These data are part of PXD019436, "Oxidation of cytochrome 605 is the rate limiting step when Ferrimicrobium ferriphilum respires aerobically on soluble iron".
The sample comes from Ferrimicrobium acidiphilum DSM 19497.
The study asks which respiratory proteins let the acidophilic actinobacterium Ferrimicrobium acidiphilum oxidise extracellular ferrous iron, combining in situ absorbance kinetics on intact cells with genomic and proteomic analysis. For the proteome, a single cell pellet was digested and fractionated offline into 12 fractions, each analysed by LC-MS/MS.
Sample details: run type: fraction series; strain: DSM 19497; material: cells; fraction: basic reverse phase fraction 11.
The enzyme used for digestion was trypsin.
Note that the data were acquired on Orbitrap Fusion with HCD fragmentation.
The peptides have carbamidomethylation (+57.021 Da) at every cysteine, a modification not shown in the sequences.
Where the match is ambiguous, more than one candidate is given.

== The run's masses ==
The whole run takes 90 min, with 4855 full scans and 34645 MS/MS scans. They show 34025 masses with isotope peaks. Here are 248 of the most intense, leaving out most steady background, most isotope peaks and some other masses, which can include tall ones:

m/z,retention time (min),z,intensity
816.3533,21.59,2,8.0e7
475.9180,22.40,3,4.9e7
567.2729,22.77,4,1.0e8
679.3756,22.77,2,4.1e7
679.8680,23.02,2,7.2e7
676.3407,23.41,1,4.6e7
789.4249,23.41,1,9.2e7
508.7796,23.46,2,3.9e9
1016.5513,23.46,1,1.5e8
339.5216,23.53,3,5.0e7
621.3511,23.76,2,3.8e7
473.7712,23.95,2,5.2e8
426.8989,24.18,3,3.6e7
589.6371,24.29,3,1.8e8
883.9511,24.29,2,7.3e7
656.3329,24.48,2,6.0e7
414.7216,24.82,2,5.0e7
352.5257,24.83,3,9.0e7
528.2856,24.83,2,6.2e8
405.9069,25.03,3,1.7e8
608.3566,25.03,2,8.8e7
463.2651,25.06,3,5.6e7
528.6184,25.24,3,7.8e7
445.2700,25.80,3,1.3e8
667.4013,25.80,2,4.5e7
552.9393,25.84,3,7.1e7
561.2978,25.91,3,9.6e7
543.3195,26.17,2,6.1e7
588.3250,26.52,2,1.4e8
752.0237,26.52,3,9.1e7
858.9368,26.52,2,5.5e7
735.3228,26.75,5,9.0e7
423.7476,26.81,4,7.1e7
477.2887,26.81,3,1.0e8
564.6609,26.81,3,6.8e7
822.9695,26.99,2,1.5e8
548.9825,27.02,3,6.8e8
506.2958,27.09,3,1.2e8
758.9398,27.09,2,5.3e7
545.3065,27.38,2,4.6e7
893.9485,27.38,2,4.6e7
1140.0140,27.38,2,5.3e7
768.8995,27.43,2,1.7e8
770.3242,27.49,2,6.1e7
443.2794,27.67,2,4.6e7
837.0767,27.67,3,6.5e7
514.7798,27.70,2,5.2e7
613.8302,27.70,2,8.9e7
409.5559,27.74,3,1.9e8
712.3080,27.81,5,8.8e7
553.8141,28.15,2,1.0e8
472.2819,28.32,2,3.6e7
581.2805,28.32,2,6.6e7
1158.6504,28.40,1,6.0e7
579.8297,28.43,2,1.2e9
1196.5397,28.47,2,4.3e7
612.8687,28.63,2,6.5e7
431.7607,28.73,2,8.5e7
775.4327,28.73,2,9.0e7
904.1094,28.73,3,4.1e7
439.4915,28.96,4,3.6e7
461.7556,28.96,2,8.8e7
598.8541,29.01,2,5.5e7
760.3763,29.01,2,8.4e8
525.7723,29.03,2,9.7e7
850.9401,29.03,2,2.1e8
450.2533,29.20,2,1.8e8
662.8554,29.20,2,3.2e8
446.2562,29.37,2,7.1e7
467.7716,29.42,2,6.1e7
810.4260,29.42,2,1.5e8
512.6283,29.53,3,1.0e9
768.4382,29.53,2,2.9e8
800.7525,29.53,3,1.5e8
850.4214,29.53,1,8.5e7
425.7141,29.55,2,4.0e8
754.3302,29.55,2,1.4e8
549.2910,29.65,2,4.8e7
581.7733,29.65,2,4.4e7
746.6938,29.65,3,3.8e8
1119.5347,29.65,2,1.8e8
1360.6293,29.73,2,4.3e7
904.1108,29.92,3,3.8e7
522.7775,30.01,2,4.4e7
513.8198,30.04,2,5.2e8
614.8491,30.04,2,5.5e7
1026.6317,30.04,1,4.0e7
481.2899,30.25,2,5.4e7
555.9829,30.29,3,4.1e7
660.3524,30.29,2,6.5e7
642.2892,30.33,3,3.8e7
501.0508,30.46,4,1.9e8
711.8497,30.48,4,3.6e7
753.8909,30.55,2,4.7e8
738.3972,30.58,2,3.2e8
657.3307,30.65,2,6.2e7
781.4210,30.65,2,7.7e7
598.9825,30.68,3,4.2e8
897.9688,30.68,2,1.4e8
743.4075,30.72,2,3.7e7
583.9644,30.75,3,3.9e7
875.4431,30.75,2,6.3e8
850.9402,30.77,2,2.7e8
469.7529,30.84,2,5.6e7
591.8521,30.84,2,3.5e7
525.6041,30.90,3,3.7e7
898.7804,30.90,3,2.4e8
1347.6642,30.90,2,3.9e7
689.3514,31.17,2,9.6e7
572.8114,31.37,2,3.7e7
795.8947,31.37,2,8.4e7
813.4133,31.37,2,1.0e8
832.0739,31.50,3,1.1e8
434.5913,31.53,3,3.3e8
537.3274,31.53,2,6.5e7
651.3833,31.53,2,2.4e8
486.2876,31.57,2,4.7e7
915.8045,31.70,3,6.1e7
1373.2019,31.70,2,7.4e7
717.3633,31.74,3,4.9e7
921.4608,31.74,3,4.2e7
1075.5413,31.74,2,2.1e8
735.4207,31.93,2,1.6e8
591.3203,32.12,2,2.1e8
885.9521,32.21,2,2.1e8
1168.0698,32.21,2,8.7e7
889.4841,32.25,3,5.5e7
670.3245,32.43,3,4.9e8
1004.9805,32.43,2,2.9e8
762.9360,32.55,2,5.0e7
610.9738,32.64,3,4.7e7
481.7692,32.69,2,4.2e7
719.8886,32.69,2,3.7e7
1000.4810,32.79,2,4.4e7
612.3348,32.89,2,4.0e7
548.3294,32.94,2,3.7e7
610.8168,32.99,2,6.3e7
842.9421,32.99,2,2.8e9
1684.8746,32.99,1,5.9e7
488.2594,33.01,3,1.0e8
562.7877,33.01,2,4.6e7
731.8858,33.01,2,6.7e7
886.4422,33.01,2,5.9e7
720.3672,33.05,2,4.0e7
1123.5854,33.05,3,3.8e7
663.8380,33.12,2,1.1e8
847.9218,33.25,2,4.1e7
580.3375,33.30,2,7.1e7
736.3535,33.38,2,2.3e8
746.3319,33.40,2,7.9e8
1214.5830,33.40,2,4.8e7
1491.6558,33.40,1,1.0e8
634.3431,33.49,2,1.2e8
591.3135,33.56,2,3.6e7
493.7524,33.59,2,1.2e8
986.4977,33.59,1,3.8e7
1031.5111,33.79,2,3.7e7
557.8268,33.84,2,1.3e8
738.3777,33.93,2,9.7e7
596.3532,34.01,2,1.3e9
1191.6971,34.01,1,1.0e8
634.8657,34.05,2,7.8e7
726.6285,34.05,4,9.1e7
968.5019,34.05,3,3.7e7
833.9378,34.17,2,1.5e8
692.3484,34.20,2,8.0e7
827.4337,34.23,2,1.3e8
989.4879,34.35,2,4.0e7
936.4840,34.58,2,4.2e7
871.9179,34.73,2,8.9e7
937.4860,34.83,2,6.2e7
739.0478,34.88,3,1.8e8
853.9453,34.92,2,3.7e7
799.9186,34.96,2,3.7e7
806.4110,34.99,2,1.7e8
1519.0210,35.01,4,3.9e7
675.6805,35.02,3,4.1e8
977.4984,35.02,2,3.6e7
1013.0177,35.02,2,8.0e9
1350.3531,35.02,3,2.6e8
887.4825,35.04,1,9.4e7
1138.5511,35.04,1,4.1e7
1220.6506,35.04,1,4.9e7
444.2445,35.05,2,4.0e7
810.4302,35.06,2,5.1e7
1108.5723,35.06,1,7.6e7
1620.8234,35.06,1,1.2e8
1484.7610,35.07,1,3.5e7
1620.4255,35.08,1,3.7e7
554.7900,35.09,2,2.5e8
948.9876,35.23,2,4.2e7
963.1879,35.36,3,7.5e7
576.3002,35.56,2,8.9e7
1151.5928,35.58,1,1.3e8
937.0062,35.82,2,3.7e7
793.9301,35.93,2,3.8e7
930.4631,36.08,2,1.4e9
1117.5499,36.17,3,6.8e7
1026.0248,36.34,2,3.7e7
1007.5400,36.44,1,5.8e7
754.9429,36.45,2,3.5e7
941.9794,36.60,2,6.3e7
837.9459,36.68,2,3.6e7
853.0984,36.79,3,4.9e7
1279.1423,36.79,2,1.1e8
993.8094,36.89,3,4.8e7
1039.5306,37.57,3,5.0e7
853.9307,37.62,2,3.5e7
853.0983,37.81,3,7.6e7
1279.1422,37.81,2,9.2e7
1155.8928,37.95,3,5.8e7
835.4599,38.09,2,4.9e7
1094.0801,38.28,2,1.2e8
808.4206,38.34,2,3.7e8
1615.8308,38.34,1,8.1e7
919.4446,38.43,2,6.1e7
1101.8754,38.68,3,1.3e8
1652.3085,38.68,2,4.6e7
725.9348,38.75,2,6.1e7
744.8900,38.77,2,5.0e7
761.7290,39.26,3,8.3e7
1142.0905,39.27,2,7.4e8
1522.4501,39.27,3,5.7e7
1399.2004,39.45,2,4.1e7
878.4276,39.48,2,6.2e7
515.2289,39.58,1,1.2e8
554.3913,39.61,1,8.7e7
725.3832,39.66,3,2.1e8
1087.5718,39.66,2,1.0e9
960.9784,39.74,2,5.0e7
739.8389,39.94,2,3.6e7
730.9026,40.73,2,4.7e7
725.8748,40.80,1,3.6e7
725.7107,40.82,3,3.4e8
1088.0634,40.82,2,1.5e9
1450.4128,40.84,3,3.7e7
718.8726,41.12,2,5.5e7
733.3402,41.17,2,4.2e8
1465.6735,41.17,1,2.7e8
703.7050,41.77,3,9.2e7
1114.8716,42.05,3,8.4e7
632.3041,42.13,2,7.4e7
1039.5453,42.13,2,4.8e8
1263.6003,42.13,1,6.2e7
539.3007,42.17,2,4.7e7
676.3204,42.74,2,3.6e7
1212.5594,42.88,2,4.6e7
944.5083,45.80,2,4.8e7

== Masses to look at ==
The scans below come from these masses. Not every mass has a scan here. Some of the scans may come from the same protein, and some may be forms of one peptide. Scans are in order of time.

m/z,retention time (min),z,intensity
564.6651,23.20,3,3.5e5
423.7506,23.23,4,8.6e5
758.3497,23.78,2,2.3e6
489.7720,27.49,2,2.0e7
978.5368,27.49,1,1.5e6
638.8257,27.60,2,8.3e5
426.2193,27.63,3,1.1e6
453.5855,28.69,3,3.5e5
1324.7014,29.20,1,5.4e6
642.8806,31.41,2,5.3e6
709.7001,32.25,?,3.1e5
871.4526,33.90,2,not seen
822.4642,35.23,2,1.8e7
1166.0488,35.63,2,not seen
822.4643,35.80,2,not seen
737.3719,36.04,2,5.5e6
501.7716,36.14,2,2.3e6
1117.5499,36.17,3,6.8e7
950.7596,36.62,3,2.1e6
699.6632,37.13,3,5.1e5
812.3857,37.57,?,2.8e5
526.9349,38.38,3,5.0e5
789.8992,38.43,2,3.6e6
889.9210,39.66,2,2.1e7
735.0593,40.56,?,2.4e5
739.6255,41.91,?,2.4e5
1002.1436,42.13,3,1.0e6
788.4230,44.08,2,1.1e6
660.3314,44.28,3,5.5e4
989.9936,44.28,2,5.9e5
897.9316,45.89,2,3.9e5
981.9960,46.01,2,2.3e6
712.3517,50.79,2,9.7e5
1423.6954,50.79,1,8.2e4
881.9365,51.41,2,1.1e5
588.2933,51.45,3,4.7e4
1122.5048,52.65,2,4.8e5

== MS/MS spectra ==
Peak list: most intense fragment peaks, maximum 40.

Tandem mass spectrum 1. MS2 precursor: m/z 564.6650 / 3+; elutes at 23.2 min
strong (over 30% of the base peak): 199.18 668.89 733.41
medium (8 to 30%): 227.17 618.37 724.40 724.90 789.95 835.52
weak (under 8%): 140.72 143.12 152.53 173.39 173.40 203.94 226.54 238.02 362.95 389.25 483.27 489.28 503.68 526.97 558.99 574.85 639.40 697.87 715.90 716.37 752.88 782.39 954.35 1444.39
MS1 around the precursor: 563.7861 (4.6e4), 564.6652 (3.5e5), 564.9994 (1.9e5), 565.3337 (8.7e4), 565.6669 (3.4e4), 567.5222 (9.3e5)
Peak labels:
a2: 199.18
b2: 227.17
y3: 389.25
y14^3: 526.97
precursor-NH3^3: 558.99
y10^2: 574.85
y11^2: 618.37
y5: 639.40
y12^2: 668.89
y13-H2O^2: 724.40
y13-NH3^2: 724.90
y13^2: 733.41
y14^2: 789.95
y7: 835.52
Matches:
* IIETSANKPVHLTLR - near certain

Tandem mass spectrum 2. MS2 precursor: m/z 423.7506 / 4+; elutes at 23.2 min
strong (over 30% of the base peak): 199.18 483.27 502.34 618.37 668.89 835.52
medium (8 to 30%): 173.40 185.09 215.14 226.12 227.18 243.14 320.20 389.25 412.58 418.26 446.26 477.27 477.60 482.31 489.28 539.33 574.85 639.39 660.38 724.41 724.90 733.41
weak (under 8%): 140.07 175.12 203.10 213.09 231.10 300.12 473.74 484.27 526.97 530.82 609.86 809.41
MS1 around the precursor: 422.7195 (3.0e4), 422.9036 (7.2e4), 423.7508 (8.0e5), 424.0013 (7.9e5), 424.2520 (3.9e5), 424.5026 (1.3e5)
Same neutral mass as scan 1, in a different charge state and at about the same time. Shared peaks include that scan's y3, y5, y7, y10^2, y11^2, y12^2, y13^2 and y14^3.
Peak labels:
y1: 175.12
a2: 199.18
internal ET-CO: 203.10
internal ET-H2O: 213.09
internal LT: 215.14
b2: 227.18
internal ET: 231.10
internal IE: 243.14
y5^2: 320.20
y3: 389.25
y11^3: 412.58
y7^2: 418.26
y12^3: 446.26
y8^2: 482.31
y13^3: 489.28
y4: 502.34
y14^3: 526.97
y9-NH3^2: 530.82
y9^2: 539.33
y10^2: 574.85
y11-NH3^2: 609.86
y11^2: 618.37
y5: 639.39
y12-NH3^2: 660.38
y12^2: 668.89
y13-H2O^2: 724.41
y13-NH3^2: 724.90
y13^2: 733.41
y7: 835.52
Matches:
* IIETSANKPVHLTLR - near certain

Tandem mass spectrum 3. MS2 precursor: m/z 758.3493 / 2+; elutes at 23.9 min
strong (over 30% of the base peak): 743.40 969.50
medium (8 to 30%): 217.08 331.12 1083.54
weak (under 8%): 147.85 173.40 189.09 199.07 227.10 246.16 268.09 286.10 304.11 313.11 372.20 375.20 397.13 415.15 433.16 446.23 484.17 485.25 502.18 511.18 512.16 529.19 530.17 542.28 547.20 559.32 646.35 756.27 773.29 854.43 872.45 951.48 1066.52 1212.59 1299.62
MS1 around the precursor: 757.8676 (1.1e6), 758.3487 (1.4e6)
Peak labels:
a2: 189.09
b2-H2O: 199.07
b2: 217.08
internal PE: 227.10
y2: 246.16
b3-H2O: 286.10
b3: 304.11
internal SEN-H2O: 313.11
internal SEN: 331.12
y7^2: 372.20
y3: 375.20
b4-H2O: 415.15
b4: 433.16
y4: 446.23
y9^2: 485.25
b5-H2O: 529.19
b5-NH3: 530.17
y10^2: 542.28
b5: 547.20
y5: 559.32
y6: 646.35
y7: 743.40
b7-NH3: 756.27
b7: 773.29
y8-H2O: 854.43
y8: 872.45
y9-H2O: 951.48
y9: 969.50
y10-NH3: 1066.52
y10: 1083.54
y11: 1212.59
y12: 1299.62
Matches:
* DTSENPEPSLAEAR - near certain

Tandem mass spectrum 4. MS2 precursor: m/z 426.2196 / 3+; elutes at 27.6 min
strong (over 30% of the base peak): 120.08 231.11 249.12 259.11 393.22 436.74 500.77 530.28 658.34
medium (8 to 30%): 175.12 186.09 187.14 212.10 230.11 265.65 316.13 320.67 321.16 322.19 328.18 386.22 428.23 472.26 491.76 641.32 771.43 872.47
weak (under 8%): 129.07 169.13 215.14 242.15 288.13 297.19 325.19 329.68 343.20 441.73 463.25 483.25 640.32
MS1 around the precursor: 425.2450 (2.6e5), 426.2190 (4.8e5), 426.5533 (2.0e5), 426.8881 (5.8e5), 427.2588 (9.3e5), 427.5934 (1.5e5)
Peak labels:
imm F: 120.08
internal GA: 129.07
y1: 175.12
internal TL-CO: 187.14
internal GAT-H2O: 212.10
internal TL: 215.14
internal GAT: 230.11
internal LQ: 242.15
a2: 249.12
b2-H2O: 259.11
y4^2: 265.65
b3-H2O: 316.13
y5-NH3^2: 321.16
y2: 322.19
internal TLQ-H2O: 325.19
y5^2: 329.68
internal TLQ: 343.20
y6^2: 386.22
y3: 393.22
y7^2: 436.74
y8-H2O^2: 463.25
y8^2: 472.26
y9-H2O^2: 491.76
y9^2: 500.77
y4: 530.28
y5-NH3: 641.32
y5: 658.34
y6: 771.43
y7: 872.47
Matches:
* EFGATLQHAFR - near certain

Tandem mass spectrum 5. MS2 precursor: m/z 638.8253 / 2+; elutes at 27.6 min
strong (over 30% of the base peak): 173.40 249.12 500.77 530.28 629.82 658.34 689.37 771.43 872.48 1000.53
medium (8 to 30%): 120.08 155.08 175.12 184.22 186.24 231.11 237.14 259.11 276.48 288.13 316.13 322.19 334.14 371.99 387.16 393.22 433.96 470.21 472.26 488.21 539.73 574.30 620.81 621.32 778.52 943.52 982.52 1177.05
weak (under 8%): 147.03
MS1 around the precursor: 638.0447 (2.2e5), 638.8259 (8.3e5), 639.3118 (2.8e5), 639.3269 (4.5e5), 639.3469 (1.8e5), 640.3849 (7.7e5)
Same neutral mass as scan 4, in a different charge state and at about the same time. Shared peaks include scan 4's y2, y3, y4, y5, y6, y7, y8^2 and y9^2.
Peak labels:
imm F: 120.08
y1: 175.12
a2: 249.12
b2-H2O: 259.11
b3-H2O: 316.13
y2: 322.19
b3: 334.14
b4-H2O: 387.16
y3: 393.22
y8^2: 472.26
b5-H2O: 488.21
y9^2: 500.77
y4: 530.28
y10^2: 574.30
precursor-H2O^2: 629.82
y5: 658.34
y6: 771.43
y7: 872.48
y8: 943.52
y9-H2O: 982.52
y9: 1000.53
Matches:
* EFGATLQHAFR - near certain

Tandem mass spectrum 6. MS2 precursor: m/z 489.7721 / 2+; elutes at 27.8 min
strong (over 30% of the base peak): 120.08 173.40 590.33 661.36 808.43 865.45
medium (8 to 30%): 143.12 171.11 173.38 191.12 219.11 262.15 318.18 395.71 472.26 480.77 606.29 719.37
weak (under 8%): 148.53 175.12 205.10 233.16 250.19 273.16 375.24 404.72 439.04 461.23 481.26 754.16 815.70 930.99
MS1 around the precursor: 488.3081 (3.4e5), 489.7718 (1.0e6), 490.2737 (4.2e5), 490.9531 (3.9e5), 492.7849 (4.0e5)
Peak labels:
imm F: 120.08
a2: 143.12
b2: 171.11
y1: 175.12
internal FA-CO: 191.12
internal GF: 205.10
internal FA: 219.11
y2: 262.15
b3: 318.18
y3: 375.24
y7-H2O^2: 395.71
y7^2: 404.72
b5-H2O: 472.26
precursor-H2O^2: 480.77
precursor-NH3^2: 481.26
y5: 590.33
y6: 661.36
y7: 808.43
y8: 865.45
Matches:
* LGFATNLSR - near certain

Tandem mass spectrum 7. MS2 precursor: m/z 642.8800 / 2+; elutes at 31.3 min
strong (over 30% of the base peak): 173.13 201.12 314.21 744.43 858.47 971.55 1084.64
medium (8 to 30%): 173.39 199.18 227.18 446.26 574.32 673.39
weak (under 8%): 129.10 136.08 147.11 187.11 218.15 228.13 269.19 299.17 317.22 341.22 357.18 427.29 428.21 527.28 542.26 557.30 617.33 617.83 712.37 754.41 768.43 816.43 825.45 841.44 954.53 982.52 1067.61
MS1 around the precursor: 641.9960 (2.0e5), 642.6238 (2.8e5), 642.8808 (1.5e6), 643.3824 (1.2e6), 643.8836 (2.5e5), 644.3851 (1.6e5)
Peak labels:
y1-H2O: 129.10
y1: 147.11
a2: 173.13
internal IL-CO: 199.18
b2: 201.12
y2: 218.15
internal IL: 227.18
internal LN: 228.13
internal LNA: 299.17
b3: 314.21
y3: 317.22
internal ILN: 341.22
internal VQE: 357.18
b4: 427.29
internal AVQE: 428.21
y4: 446.26
y5-NH3: 557.30
y5: 574.32
y6: 673.39
y7: 744.43
y8-NH3: 841.44
y8: 858.47
y9-NH3: 954.53
y9: 971.55
b10: 1067.61
y10: 1084.64
Matches:
* TVILNAVQEVAK - near certain

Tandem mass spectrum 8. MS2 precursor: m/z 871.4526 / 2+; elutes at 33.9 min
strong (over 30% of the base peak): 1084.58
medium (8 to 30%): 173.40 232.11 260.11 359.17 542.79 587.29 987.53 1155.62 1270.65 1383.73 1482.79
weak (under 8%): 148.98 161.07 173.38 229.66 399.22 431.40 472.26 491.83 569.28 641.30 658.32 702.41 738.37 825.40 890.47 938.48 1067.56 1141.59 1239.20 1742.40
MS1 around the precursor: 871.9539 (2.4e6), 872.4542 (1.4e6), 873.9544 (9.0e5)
Peak labels:
b7: 738.37
y12: 1383.73
Matches:
* GSITHIEGRYSPPTAR - toss-up

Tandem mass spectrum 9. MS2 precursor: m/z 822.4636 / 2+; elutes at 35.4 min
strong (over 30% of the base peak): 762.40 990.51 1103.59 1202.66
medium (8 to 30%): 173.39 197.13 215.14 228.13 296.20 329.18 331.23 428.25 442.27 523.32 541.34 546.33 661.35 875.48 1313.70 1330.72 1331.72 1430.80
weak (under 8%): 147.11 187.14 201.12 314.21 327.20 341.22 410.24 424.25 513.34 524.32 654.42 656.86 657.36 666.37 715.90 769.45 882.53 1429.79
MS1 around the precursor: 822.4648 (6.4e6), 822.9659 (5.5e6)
Peak labels:
y1: 147.11
a2: 187.14
b2-H2O: 197.13
internal TV: 201.12
b2: 215.14
internal VQ: 228.13
b3-H2O: 296.20
b3: 314.21
internal VQV: 327.20
internal TVQ: 329.18
y3: 331.23
internal QVL: 341.22
b4-H2O: 424.25
internal TVQV: 428.25
b4: 442.27
a5: 513.34
b5-H2O: 523.32
b5: 541.34
y5: 546.33
b6: 654.42
y12-H2O^2: 656.86
y12-H2O^2 M+1: 657.36
y6: 661.35
y7: 762.40
b7: 769.45
y8: 875.48
b8: 882.53
y9: 990.51
y10: 1103.59
y11: 1202.66
b12: 1313.70
y12: 1330.72
y12 M+1: 1331.72
y13: 1429.79
y13 M+1: 1430.80
Matches:
* ITVQVLDITDSQAIK - near certain

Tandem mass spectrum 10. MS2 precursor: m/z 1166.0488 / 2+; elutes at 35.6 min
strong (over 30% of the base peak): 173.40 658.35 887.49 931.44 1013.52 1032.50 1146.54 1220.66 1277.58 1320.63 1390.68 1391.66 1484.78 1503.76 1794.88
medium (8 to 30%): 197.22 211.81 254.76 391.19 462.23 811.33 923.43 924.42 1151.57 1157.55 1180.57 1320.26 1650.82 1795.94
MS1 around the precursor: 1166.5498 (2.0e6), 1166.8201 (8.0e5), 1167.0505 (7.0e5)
Peak labels:
y3: 391.19
y4: 462.23
y6: 658.35
b8-NH3: 811.33
b9-H2O: 923.43
b9-NH3: 924.42
y9: 931.44
y10: 1032.50
y11: 1146.54
precursor-NH3^2: 1157.55
y12: 1277.58
y13: 1390.68
y14: 1503.76
y15: 1650.82
y17: 1794.88
Matches:
* NTYGTGSFLLMNTGSEPVASER - near certain

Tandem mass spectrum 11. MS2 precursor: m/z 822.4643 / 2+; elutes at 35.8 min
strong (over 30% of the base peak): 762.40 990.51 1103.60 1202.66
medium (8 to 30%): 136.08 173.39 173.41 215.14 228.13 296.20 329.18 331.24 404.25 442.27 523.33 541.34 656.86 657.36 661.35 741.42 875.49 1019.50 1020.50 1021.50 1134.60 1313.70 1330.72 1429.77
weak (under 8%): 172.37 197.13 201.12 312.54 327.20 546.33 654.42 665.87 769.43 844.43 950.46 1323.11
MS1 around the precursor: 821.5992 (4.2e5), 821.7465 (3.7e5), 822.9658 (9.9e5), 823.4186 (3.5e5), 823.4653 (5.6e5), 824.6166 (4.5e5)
The same precursor as scan 9 and at about the same time. The peaks in common include that scan's y5, y6, y7, y8, y9, y10, y11 and y12.
Peak labels:
b2-H2O: 197.13
internal TV: 201.12
b2: 215.14
internal VQ: 228.13
b3-H2O: 296.20
internal VQV: 327.20
internal TVQ: 329.18
y3: 331.24
b4: 442.27
b5-H2O: 523.33
b5: 541.34
y5: 546.33
b6: 654.42
y12-H2O^2: 656.86
y12-NH3^2: 657.36
y6: 661.35
y12^2: 665.87
y7: 762.40
y8: 875.49
y9: 990.51
y10: 1103.60
y11: 1202.66
b12: 1313.70
y12: 1330.72
Matches:
* ITVQVLDITDSQAIK - near certain

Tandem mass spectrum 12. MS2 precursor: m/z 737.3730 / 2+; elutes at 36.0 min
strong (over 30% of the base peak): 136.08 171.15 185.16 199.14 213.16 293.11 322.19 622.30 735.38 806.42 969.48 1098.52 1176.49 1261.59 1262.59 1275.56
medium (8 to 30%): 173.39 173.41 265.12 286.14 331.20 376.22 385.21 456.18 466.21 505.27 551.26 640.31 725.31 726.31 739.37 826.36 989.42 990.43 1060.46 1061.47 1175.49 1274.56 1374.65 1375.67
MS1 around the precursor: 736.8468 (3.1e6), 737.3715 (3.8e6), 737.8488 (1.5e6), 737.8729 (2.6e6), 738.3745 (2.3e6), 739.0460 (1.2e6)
Peak labels:
imm Y: 136.08
a2: 185.16
b2: 213.16
internal YE-CO: 265.12
internal YE: 293.11
y2: 322.19
b3: 376.22
internal YEY: 456.18
b4: 505.27
y4: 551.26
y5: 622.30
y6: 735.38
b6: 739.37
y7: 806.42
y8: 969.48
y9: 1098.52
y10: 1261.59
y10 M+1: 1262.59
Matches:
* VLYEYALANDFR - near certain

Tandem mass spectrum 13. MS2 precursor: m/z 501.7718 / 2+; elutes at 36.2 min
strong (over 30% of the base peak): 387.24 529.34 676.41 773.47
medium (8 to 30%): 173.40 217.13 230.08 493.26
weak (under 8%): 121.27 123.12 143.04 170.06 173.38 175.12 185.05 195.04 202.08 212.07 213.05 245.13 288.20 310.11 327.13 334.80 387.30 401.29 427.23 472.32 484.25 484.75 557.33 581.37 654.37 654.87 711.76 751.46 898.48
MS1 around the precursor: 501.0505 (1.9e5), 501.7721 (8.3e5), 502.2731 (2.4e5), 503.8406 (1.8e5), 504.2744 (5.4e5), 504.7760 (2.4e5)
Peak labels:
y1: 175.12
a2: 202.08
b2-H2O: 212.07
b2-NH3: 213.05
internal PF-CO: 217.13
b2: 230.08
internal PF: 245.13
y2: 288.20
b3-NH3: 310.11
b3: 327.13
y7^2: 387.24
y3: 401.29
y4: 472.32
precursor-NH3^2: 493.26
y5: 529.34
y6: 676.41
y7: 773.47
Matches:
* DNPFGALIR - near certain

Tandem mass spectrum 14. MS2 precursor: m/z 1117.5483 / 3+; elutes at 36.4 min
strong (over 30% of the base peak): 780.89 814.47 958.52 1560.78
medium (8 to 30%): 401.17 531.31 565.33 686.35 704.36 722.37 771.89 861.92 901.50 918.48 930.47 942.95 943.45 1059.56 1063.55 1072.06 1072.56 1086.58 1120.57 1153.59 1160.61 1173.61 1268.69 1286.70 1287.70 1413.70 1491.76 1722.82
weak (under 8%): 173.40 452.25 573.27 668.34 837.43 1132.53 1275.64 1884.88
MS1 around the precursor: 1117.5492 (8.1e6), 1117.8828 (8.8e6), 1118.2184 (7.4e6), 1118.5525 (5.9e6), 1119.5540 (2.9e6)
Peak labels: none made
Matches: unassigned

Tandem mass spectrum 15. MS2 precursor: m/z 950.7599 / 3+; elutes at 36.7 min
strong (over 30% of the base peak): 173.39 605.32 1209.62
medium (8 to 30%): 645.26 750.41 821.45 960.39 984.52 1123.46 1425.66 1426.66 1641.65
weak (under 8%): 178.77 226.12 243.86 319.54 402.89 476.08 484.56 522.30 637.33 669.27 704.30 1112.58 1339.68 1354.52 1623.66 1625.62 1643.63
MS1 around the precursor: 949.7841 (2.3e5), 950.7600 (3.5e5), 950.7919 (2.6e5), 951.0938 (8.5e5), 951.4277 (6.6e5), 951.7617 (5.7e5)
Peak labels:
internal PGA: 226.12
y4: 522.30
y11^2: 605.32
y5: 637.33
b5: 645.26
b12-NH3^2: 669.27
y6: 750.41
y7: 821.45
b8: 960.39
y8: 984.52
y10: 1112.58
b9: 1123.46
y11: 1209.62
b15: 1641.65
Matches:
* TYHENPSMYGSSASEPGAYAIDLFSR - very likely

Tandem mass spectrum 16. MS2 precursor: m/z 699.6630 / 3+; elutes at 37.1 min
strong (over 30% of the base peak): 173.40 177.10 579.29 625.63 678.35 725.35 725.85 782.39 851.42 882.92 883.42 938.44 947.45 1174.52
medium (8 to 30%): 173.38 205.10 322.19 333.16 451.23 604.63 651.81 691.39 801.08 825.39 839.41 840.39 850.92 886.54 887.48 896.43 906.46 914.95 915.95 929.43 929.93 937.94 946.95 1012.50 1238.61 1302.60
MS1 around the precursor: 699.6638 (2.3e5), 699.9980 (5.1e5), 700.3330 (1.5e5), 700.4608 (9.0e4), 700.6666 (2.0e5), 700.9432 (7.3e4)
Peak labels:
a2: 177.10
b2: 205.10
y2: 322.19
b3: 333.16
y3: 451.23
y4: 579.29
y10^2: 651.81
y5: 678.35
y11^2: 725.35
y11^2 M+1: 725.85
y6: 825.39
y13^2: 839.41
y14-CH4SO^2: 850.92
y14-CH4SO^2 M+1: 851.42
y14^2: 882.92
y14^2 M+1: 883.42
y7: 896.43
y15-CH4SO^2: 914.95
y15-H2O^2: 937.94
y15-NH3^2: 938.44
y15^2: 946.95
y15^2 M+1: 947.45
y9: 1174.52
y10-CH4SO: 1238.61
y10: 1302.60
Matches:
* GFQSDIFKDYAM(+15.99)VQEFR - near certain

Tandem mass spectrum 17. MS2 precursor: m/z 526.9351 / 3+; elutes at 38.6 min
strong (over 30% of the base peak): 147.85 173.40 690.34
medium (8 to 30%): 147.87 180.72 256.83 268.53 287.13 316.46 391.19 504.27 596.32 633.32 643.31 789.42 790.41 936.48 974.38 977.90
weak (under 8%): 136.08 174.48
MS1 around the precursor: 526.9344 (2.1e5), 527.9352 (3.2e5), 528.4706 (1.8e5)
Peak labels:
b3: 287.13
y3: 391.19
y4: 504.27
y5: 633.32
b6: 643.31
y6: 690.34
y7: 789.42
y8: 936.48
Matches:
* SAQAWVFVGELSER - near certain

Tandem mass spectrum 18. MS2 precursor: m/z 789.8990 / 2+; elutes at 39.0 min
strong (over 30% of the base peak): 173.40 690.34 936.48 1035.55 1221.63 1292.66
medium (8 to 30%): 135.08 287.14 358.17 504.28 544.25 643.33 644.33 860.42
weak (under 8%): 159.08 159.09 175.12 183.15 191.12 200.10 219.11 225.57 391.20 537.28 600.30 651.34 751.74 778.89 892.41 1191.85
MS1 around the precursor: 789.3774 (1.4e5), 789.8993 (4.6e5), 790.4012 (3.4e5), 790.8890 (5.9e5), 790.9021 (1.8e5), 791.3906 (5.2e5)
The same neutral mass as scan 17, at another charge and at about the same time. The peaks in common include that scan's b3, b6, y3, y4, y6 and y8.
Peak labels:
b2: 159.08
imm W: 159.09
y1: 175.12
internal AQ: 200.10
b3: 287.14
b4: 358.17
y3: 391.20
y4: 504.28
b5: 544.25
b6: 643.33
y6: 690.34
y8: 936.48
y9: 1035.55
y10: 1221.63
y11: 1292.66
Matches:
* SAQAWVFVGELSER - near certain

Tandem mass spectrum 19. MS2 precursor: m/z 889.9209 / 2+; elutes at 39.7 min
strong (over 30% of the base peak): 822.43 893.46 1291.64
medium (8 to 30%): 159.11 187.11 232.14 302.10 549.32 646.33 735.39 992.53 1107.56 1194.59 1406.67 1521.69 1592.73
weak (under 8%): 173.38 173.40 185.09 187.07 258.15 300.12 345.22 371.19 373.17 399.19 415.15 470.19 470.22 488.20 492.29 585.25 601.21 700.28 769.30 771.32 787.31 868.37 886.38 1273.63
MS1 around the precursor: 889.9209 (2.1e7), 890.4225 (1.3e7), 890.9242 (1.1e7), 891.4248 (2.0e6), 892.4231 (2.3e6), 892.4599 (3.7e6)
Peak labels:
a2: 159.11
internal PS: 185.09
internal AD: 187.07
b2: 187.11
y2: 232.14
b3: 258.15
internal DPS: 300.12
internal ADD: 302.10
y3: 345.22
b4: 373.17
internal PSDV: 399.19
internal DDPS: 415.15
b5-H2O: 470.19
internal PSDVA: 470.22
b5: 488.20
y4: 492.29
y5: 549.32
b6: 585.25
y12^2: 646.33
y6: 735.39
b8-H2O: 769.30
b8: 787.31
y7: 822.43
b9-H2O: 868.37
b9: 886.38
y8: 893.46
y9: 992.53
y10: 1107.56
y11: 1194.59
y12-H2O: 1273.63
y12: 1291.64
y13: 1406.67
y14: 1521.69
y15: 1592.73
Matches:
* SVADDPSDVASWGFLGR - near certain

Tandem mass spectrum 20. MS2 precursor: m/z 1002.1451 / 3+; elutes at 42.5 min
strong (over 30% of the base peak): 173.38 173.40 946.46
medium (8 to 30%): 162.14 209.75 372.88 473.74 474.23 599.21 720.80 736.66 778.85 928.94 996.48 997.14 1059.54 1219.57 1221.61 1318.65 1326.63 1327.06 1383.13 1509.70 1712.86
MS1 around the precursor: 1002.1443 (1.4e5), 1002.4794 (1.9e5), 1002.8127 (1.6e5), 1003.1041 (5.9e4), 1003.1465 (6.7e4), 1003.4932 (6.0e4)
Peak labels:
y8^2: 473.74
b14-NH3^2: 778.85
y8: 946.46
precursor-NH3^3: 996.48
y9: 1059.54
y10: 1219.57
y11: 1318.65
Matches:
* QLIDNTDEFGHMATIVCLPPEFVSDR - toss-up

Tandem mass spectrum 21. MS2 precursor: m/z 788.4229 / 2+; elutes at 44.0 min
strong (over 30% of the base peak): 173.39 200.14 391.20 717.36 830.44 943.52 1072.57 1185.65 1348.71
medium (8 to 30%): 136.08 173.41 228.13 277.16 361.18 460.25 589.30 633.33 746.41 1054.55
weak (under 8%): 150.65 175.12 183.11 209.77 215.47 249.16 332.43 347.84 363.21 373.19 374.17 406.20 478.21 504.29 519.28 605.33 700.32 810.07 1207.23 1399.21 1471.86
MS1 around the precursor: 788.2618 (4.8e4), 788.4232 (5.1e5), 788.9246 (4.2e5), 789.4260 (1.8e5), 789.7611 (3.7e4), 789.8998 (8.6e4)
Peak labels:
imm Y: 136.08
y1: 175.12
a2: 200.14
b2: 228.13
internal LY-CO: 249.16
internal LY: 277.16
y3: 361.18
a3: 363.21
b3-H2O: 373.19
b3-NH3: 374.17
b3: 391.20
internal YLE: 406.20
y4: 460.25
y5: 589.30
a5: 605.33
b5: 633.33
y6-NH3: 700.32
y6: 717.36
b6: 746.41
y7: 830.44
y8: 943.52
y9-H2O: 1054.55
y9: 1072.57
y10: 1185.65
y11: 1348.71
Matches:
* NLYLELLQEVGER - near certain

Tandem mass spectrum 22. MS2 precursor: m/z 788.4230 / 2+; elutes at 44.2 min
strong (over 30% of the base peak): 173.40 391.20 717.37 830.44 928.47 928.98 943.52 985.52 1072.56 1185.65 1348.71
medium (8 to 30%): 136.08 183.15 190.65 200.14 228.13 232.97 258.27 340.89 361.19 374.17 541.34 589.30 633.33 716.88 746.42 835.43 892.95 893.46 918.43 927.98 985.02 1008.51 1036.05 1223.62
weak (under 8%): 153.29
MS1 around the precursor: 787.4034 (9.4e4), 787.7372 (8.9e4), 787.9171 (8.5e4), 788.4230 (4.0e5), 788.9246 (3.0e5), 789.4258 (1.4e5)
The same precursor as scan 21 and at about the same time. The peaks in common include scan 21's y3, y5, y6, y7, y8, y9, y10 and y11.
Peak labels:
imm Y: 136.08
a2: 200.14
b2: 228.13
y3: 361.19
b3-NH3: 374.17
b3: 391.20
y5: 589.30
b5: 633.33
y6: 717.37
b6: 746.42
y7: 830.44
y8: 943.52
y9: 1072.56
y10: 1185.65
y11: 1348.71
Matches:
* NLYLELLQEVGER - near certain

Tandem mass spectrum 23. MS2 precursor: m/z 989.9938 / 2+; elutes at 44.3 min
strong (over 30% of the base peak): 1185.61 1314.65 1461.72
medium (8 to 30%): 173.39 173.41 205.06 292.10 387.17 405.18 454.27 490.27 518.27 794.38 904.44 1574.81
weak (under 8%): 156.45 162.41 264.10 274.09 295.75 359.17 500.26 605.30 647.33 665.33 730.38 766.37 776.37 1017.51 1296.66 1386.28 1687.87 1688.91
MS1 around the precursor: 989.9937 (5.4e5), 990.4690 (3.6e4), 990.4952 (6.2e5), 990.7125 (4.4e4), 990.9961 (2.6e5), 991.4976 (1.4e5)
Peak labels:
b2: 205.06
a3: 264.10
b3-H2O: 274.09
b3: 292.10
b4-H2O: 387.17
b4: 405.18
b5-CH4SO: 454.27
a5: 490.27
b5-H2O: 500.26
b5: 518.27
y5: 605.30
b6-H2O: 647.33
b6: 665.33
b7-CH4SO: 730.38
b7-H2O: 776.37
b7: 794.38
y8: 904.44
y9: 1017.51
y11: 1185.61
y12-H2O: 1296.66
y12: 1314.65
b14: 1461.72
y14: 1574.81
y15: 1687.87
Matches:
* M(+15.99)GSLIFEPALADLSDIDR - near certain

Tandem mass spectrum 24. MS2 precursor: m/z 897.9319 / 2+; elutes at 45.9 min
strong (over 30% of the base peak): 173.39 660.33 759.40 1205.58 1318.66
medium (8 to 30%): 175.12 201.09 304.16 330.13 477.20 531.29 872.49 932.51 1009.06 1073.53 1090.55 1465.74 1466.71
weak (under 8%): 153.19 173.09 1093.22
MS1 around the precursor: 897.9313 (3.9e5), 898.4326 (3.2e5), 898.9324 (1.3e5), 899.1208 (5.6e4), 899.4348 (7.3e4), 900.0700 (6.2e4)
Peak labels:
a2: 173.09
y1: 175.12
b2: 201.09
y2: 304.16
b3: 330.13
b4: 477.20
y4: 531.29
y5: 660.33
y6: 759.40
y7: 872.49
y8-NH3: 1073.53
y8: 1090.55
y9: 1205.58
y10: 1318.66
y11: 1465.74
Matches:
* AEEFLDW(+31.99)LVEQVER - very likely

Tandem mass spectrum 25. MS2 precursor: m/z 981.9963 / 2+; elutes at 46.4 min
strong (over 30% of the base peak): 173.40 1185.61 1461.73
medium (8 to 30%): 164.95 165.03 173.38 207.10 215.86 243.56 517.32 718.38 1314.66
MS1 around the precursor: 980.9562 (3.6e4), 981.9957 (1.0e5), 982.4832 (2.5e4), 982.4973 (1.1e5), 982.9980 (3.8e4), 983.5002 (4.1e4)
Peak labels:
y6: 718.38
y11: 1185.61
y12: 1314.66
y13: 1461.73
Matches:
* MGSLIFEPALADLSDIDR - toss-up

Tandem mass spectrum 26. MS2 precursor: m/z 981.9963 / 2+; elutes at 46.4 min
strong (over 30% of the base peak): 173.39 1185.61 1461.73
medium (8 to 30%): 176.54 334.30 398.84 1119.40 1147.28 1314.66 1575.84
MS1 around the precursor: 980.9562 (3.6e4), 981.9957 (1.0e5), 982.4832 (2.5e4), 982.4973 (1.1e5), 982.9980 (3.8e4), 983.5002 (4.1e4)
Peak labels:
y11: 1185.61
y12: 1314.66
y13: 1461.73
Matches:
* MGSLIFEPALADLSDIDR - toss-up

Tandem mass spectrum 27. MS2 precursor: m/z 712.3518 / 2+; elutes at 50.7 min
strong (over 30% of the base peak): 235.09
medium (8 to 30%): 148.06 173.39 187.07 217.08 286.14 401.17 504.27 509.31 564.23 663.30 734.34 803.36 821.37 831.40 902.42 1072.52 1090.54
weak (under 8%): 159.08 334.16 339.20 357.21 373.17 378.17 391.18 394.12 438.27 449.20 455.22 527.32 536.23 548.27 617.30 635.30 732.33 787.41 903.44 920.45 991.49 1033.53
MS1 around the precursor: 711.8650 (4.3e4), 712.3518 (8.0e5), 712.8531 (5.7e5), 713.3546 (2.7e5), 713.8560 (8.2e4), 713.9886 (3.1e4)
Peak labels:
y1: 148.06
a2: 159.08
b2: 187.07
y2-H2O: 217.08
y2: 235.09
b3: 286.14
y3: 334.16
internal VASV: 357.21
y4-H2O: 373.17
internal VDY: 378.17
y4: 391.18
b4: 401.17
internal AVDY: 449.20
y5: 504.27
a5: 536.23
b5: 564.23
a6: 635.30
b6: 663.30
b7: 734.34
b8-H2O: 803.36
b8: 821.37
b9-H2O: 902.42
b9: 920.45
b10: 1033.53
b11-H2O: 1072.52
b11: 1090.54
Matches:
* DAVDYVASVLGVSQ(+0.98) - near certain

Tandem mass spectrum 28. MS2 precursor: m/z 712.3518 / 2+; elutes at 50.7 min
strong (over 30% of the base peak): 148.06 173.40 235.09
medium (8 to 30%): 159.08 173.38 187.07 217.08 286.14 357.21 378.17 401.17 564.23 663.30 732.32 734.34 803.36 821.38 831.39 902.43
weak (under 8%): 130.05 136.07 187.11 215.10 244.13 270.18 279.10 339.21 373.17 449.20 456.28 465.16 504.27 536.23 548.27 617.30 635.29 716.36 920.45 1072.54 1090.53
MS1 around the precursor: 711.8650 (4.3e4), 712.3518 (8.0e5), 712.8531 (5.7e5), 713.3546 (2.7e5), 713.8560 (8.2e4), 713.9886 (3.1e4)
Same precursor as scan 27 and at about the same time. The peaks in common include scan 27's b6, b7, b8, b9, b11, y1, y2 and y5.
Peak labels:
y1-H2O: 130.05
imm Y: 136.07
y1: 148.06
a2: 159.08
b2: 187.07
internal SV: 187.11
internal VD: 215.10
y2-H2O: 217.08
y2: 235.09
internal GVS: 244.13
internal VLG: 270.18
internal DY: 279.10
b3: 286.14
internal VASV: 357.21
y4-H2O: 373.17
internal VDY: 378.17
b4: 401.17
internal AVDY: 449.20
y5: 504.27
a5: 536.23
b5: 564.23
b6: 663.30
b7: 734.34
b8-H2O: 803.36
b8: 821.38
b9-H2O: 902.43
b9: 920.45
b11-H2O: 1072.54
b11: 1090.53
Matches:
* DAVDYVASVLGVSQ(+0.98) - near certain

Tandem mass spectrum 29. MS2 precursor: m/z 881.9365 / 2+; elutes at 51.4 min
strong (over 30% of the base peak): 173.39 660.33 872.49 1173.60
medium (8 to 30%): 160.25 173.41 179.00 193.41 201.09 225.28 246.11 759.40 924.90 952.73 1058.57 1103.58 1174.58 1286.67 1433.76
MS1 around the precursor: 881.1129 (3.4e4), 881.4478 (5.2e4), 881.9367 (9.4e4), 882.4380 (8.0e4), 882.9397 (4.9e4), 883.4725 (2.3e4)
Relative to scan 24, this peptide measures about 31.99 Da lighter. The peaks in common include that scan's b2, y5, y6 and y7. Shifted by that mass: scan 24's y8 to 1058.57, y9 to 1173.60, y10 to 1286.67, y11 to 1433.76.
Peak labels:
b2: 201.09
y5: 660.33
y6: 759.40
y7: 872.49
y8: 1058.57
y9: 1173.60
y10: 1286.67
y11: 1433.76
Matches:
* AEEFLDWLVEQVER - near certain

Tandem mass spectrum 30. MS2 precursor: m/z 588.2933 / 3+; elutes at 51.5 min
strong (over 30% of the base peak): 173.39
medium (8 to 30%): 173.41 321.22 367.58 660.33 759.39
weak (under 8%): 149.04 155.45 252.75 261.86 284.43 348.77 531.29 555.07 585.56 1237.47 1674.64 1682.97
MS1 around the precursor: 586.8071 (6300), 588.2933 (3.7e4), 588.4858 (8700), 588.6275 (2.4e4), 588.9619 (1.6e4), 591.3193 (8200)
Against scan 24, this peptide measures about 31.99 Da lighter. Recurring here: scan 24's y4, y5 and y6.
Peak labels:
y4: 531.29
y5: 660.33
y6: 759.39
Matches:
* AEEFLDWLVEQVER - toss-up

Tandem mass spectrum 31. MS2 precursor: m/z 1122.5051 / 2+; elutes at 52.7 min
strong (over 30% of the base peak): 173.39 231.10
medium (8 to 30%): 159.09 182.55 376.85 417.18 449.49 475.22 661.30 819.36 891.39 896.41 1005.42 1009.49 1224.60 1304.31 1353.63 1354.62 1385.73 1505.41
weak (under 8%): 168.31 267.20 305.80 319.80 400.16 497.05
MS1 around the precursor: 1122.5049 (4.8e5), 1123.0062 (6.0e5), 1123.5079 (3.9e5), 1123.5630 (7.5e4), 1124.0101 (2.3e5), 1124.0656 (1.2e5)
Peak labels:
imm W: 159.09
y2: 231.10
y3: 417.18
internal EPTF: 475.22
internal PTFEW: 661.30
y7: 891.39
b7: 896.41
b8: 1009.49
b11: 1224.60
b12: 1353.63
Matches:
* VLDYEEFLSGAEPTFEWPD - very likely

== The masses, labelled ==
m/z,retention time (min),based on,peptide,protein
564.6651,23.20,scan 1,IIETSANKPVHLTLR,rip1
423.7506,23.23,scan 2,IIETSANKPVHLTLR,rip1
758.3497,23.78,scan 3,DTSENPEPSLAEAR,rip1
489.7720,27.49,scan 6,LGFATNLSR,mviN
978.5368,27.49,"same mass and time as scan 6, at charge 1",LGFATNLSR,mviN
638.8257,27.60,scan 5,EFGATLQHAFR,Orc1-like AAA ATPase domain-containing protein (A0A0D8FSQ2)
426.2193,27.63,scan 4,EFGATLQHAFR,Orc1-like AAA ATPase domain-containing protein (A0A0D8FSQ2)
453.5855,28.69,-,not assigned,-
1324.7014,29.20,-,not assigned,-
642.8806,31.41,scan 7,TVILNAVQEVAK,Orc1-like AAA ATPase domain-containing protein (A0A0D8FSQ2)
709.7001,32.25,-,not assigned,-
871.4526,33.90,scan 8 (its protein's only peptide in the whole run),GSITHIEGRYSPPTAR (uncertain),"rarA, if the peptide is right (rests on one peptide)"
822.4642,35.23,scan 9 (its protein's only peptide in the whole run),ITVQVLDITDSQAIK,ydfG (rests on one peptide)
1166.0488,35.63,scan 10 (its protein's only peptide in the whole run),NTYGTGSFLLMNTGSEPVASER,glpK2 (rests on one peptide)
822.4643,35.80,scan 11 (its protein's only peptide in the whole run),ITVQVLDITDSQAIK,ydfG (rests on one peptide)
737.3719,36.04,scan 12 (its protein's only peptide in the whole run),VLYEYALANDFR,queA (rests on one peptide)
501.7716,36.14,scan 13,DNPFGALIR,Uncharacterized protein (A0A0D8FWN4)
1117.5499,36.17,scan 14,not assigned,-
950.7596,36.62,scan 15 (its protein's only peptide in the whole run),TYHENPSMYGSSASEPGAYAIDLFSR,Glycine/sarcosine N-methyltransferase (A0A0D8FTR3) (rests on one peptide)
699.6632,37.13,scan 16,GFQSDIFKDYAM(+15.99)VQEFR,Uncharacterized protein (A0A0D8FWN4)
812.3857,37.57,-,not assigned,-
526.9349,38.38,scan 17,SAQAWVFVGELSER,sunS1
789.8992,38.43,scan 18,SAQAWVFVGELSER,sunS1
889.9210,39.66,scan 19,SVADDPSDVASWGFLGR,sunS1
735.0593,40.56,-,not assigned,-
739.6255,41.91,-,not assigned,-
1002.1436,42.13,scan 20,QLIDNTDEFGHMATIVCLPPEFVSDR (uncertain),"Uncharacterized protein (A0A0D8FWN4), if the peptide is right"
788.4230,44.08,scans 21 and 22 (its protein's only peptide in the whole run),NLYLELLQEVGER,ethR (rests on one peptide)
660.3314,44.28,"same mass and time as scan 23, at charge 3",M(+15.99)GSLIFEPALADLSDIDR,Orc1-like AAA ATPase domain-containing protein (A0A0D8FSQ2)
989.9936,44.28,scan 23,M(+15.99)GSLIFEPALADLSDIDR,Orc1-like AAA ATPase domain-containing protein (A0A0D8FSQ2)
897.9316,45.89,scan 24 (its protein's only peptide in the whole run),AEEFLDW(+31.99)LVEQVER,eCIS core domain-containing protein (A0A0D8FVB7) (rests on one peptide)
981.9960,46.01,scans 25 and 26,MGSLIFEPALADLSDIDR (uncertain),"Orc1-like AAA ATPase domain-containing protein (A0A0D8FSQ2), if the peptide is right"
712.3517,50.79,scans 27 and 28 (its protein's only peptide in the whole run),DAVDYVASVLGVSQ(+0.98),acpP1 (rests on one peptide)
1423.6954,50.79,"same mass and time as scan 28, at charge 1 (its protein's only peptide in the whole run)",DAVDYVASVLGVSQ(+0.98),acpP1 (rests on one peptide)
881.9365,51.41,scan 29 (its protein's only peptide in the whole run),AEEFLDWLVEQVER,eCIS core domain-containing protein (A0A0D8FVB7) (rests on one peptide)
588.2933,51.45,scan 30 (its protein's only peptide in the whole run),AEEFLDWLVEQVER (uncertain),"eCIS core domain-containing protein (A0A0D8FVB7), if the peptide is right (rests on one peptide)"
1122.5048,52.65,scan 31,VLDYEEFLSGAEPTFEWPD,Long-chain-fatty-acid--CoA ligase (A0A0D8FRX7)

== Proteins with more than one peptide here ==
- Scans 1, 2 and 3: 2 peptides of Zinc metalloprotease Rip1 (rip1, A0A0D8FVV5). These scans cover residues 11-24 and 220-234 of its 440 residues.
- Scans 4, 5, 7 and 23: 3 peptides of Orc1-like AAA ATPase domain-containing protein (FEAC_20330, A0A0D8FSQ2). These scans cover residues 53-64, 165-175 and 286-303 of its 398 residues. Scans 25 and 26 may belong here too.
- Scans 13 and 16: 2 peptides of Uncharacterized protein (FEAC_07730, A0A0D8FWN4). These scans cover residues 130-146 and 304-312 of its 331 residues. Scan 20 may belong here too.
- Scans 17, 18 and 19: 2 peptides of SPBc2 prophage-derived glycosyltransferase SunS (sunS1, A0A0D8FWE2). These scans cover residues 36-49 and 296-312 of its 498 residues.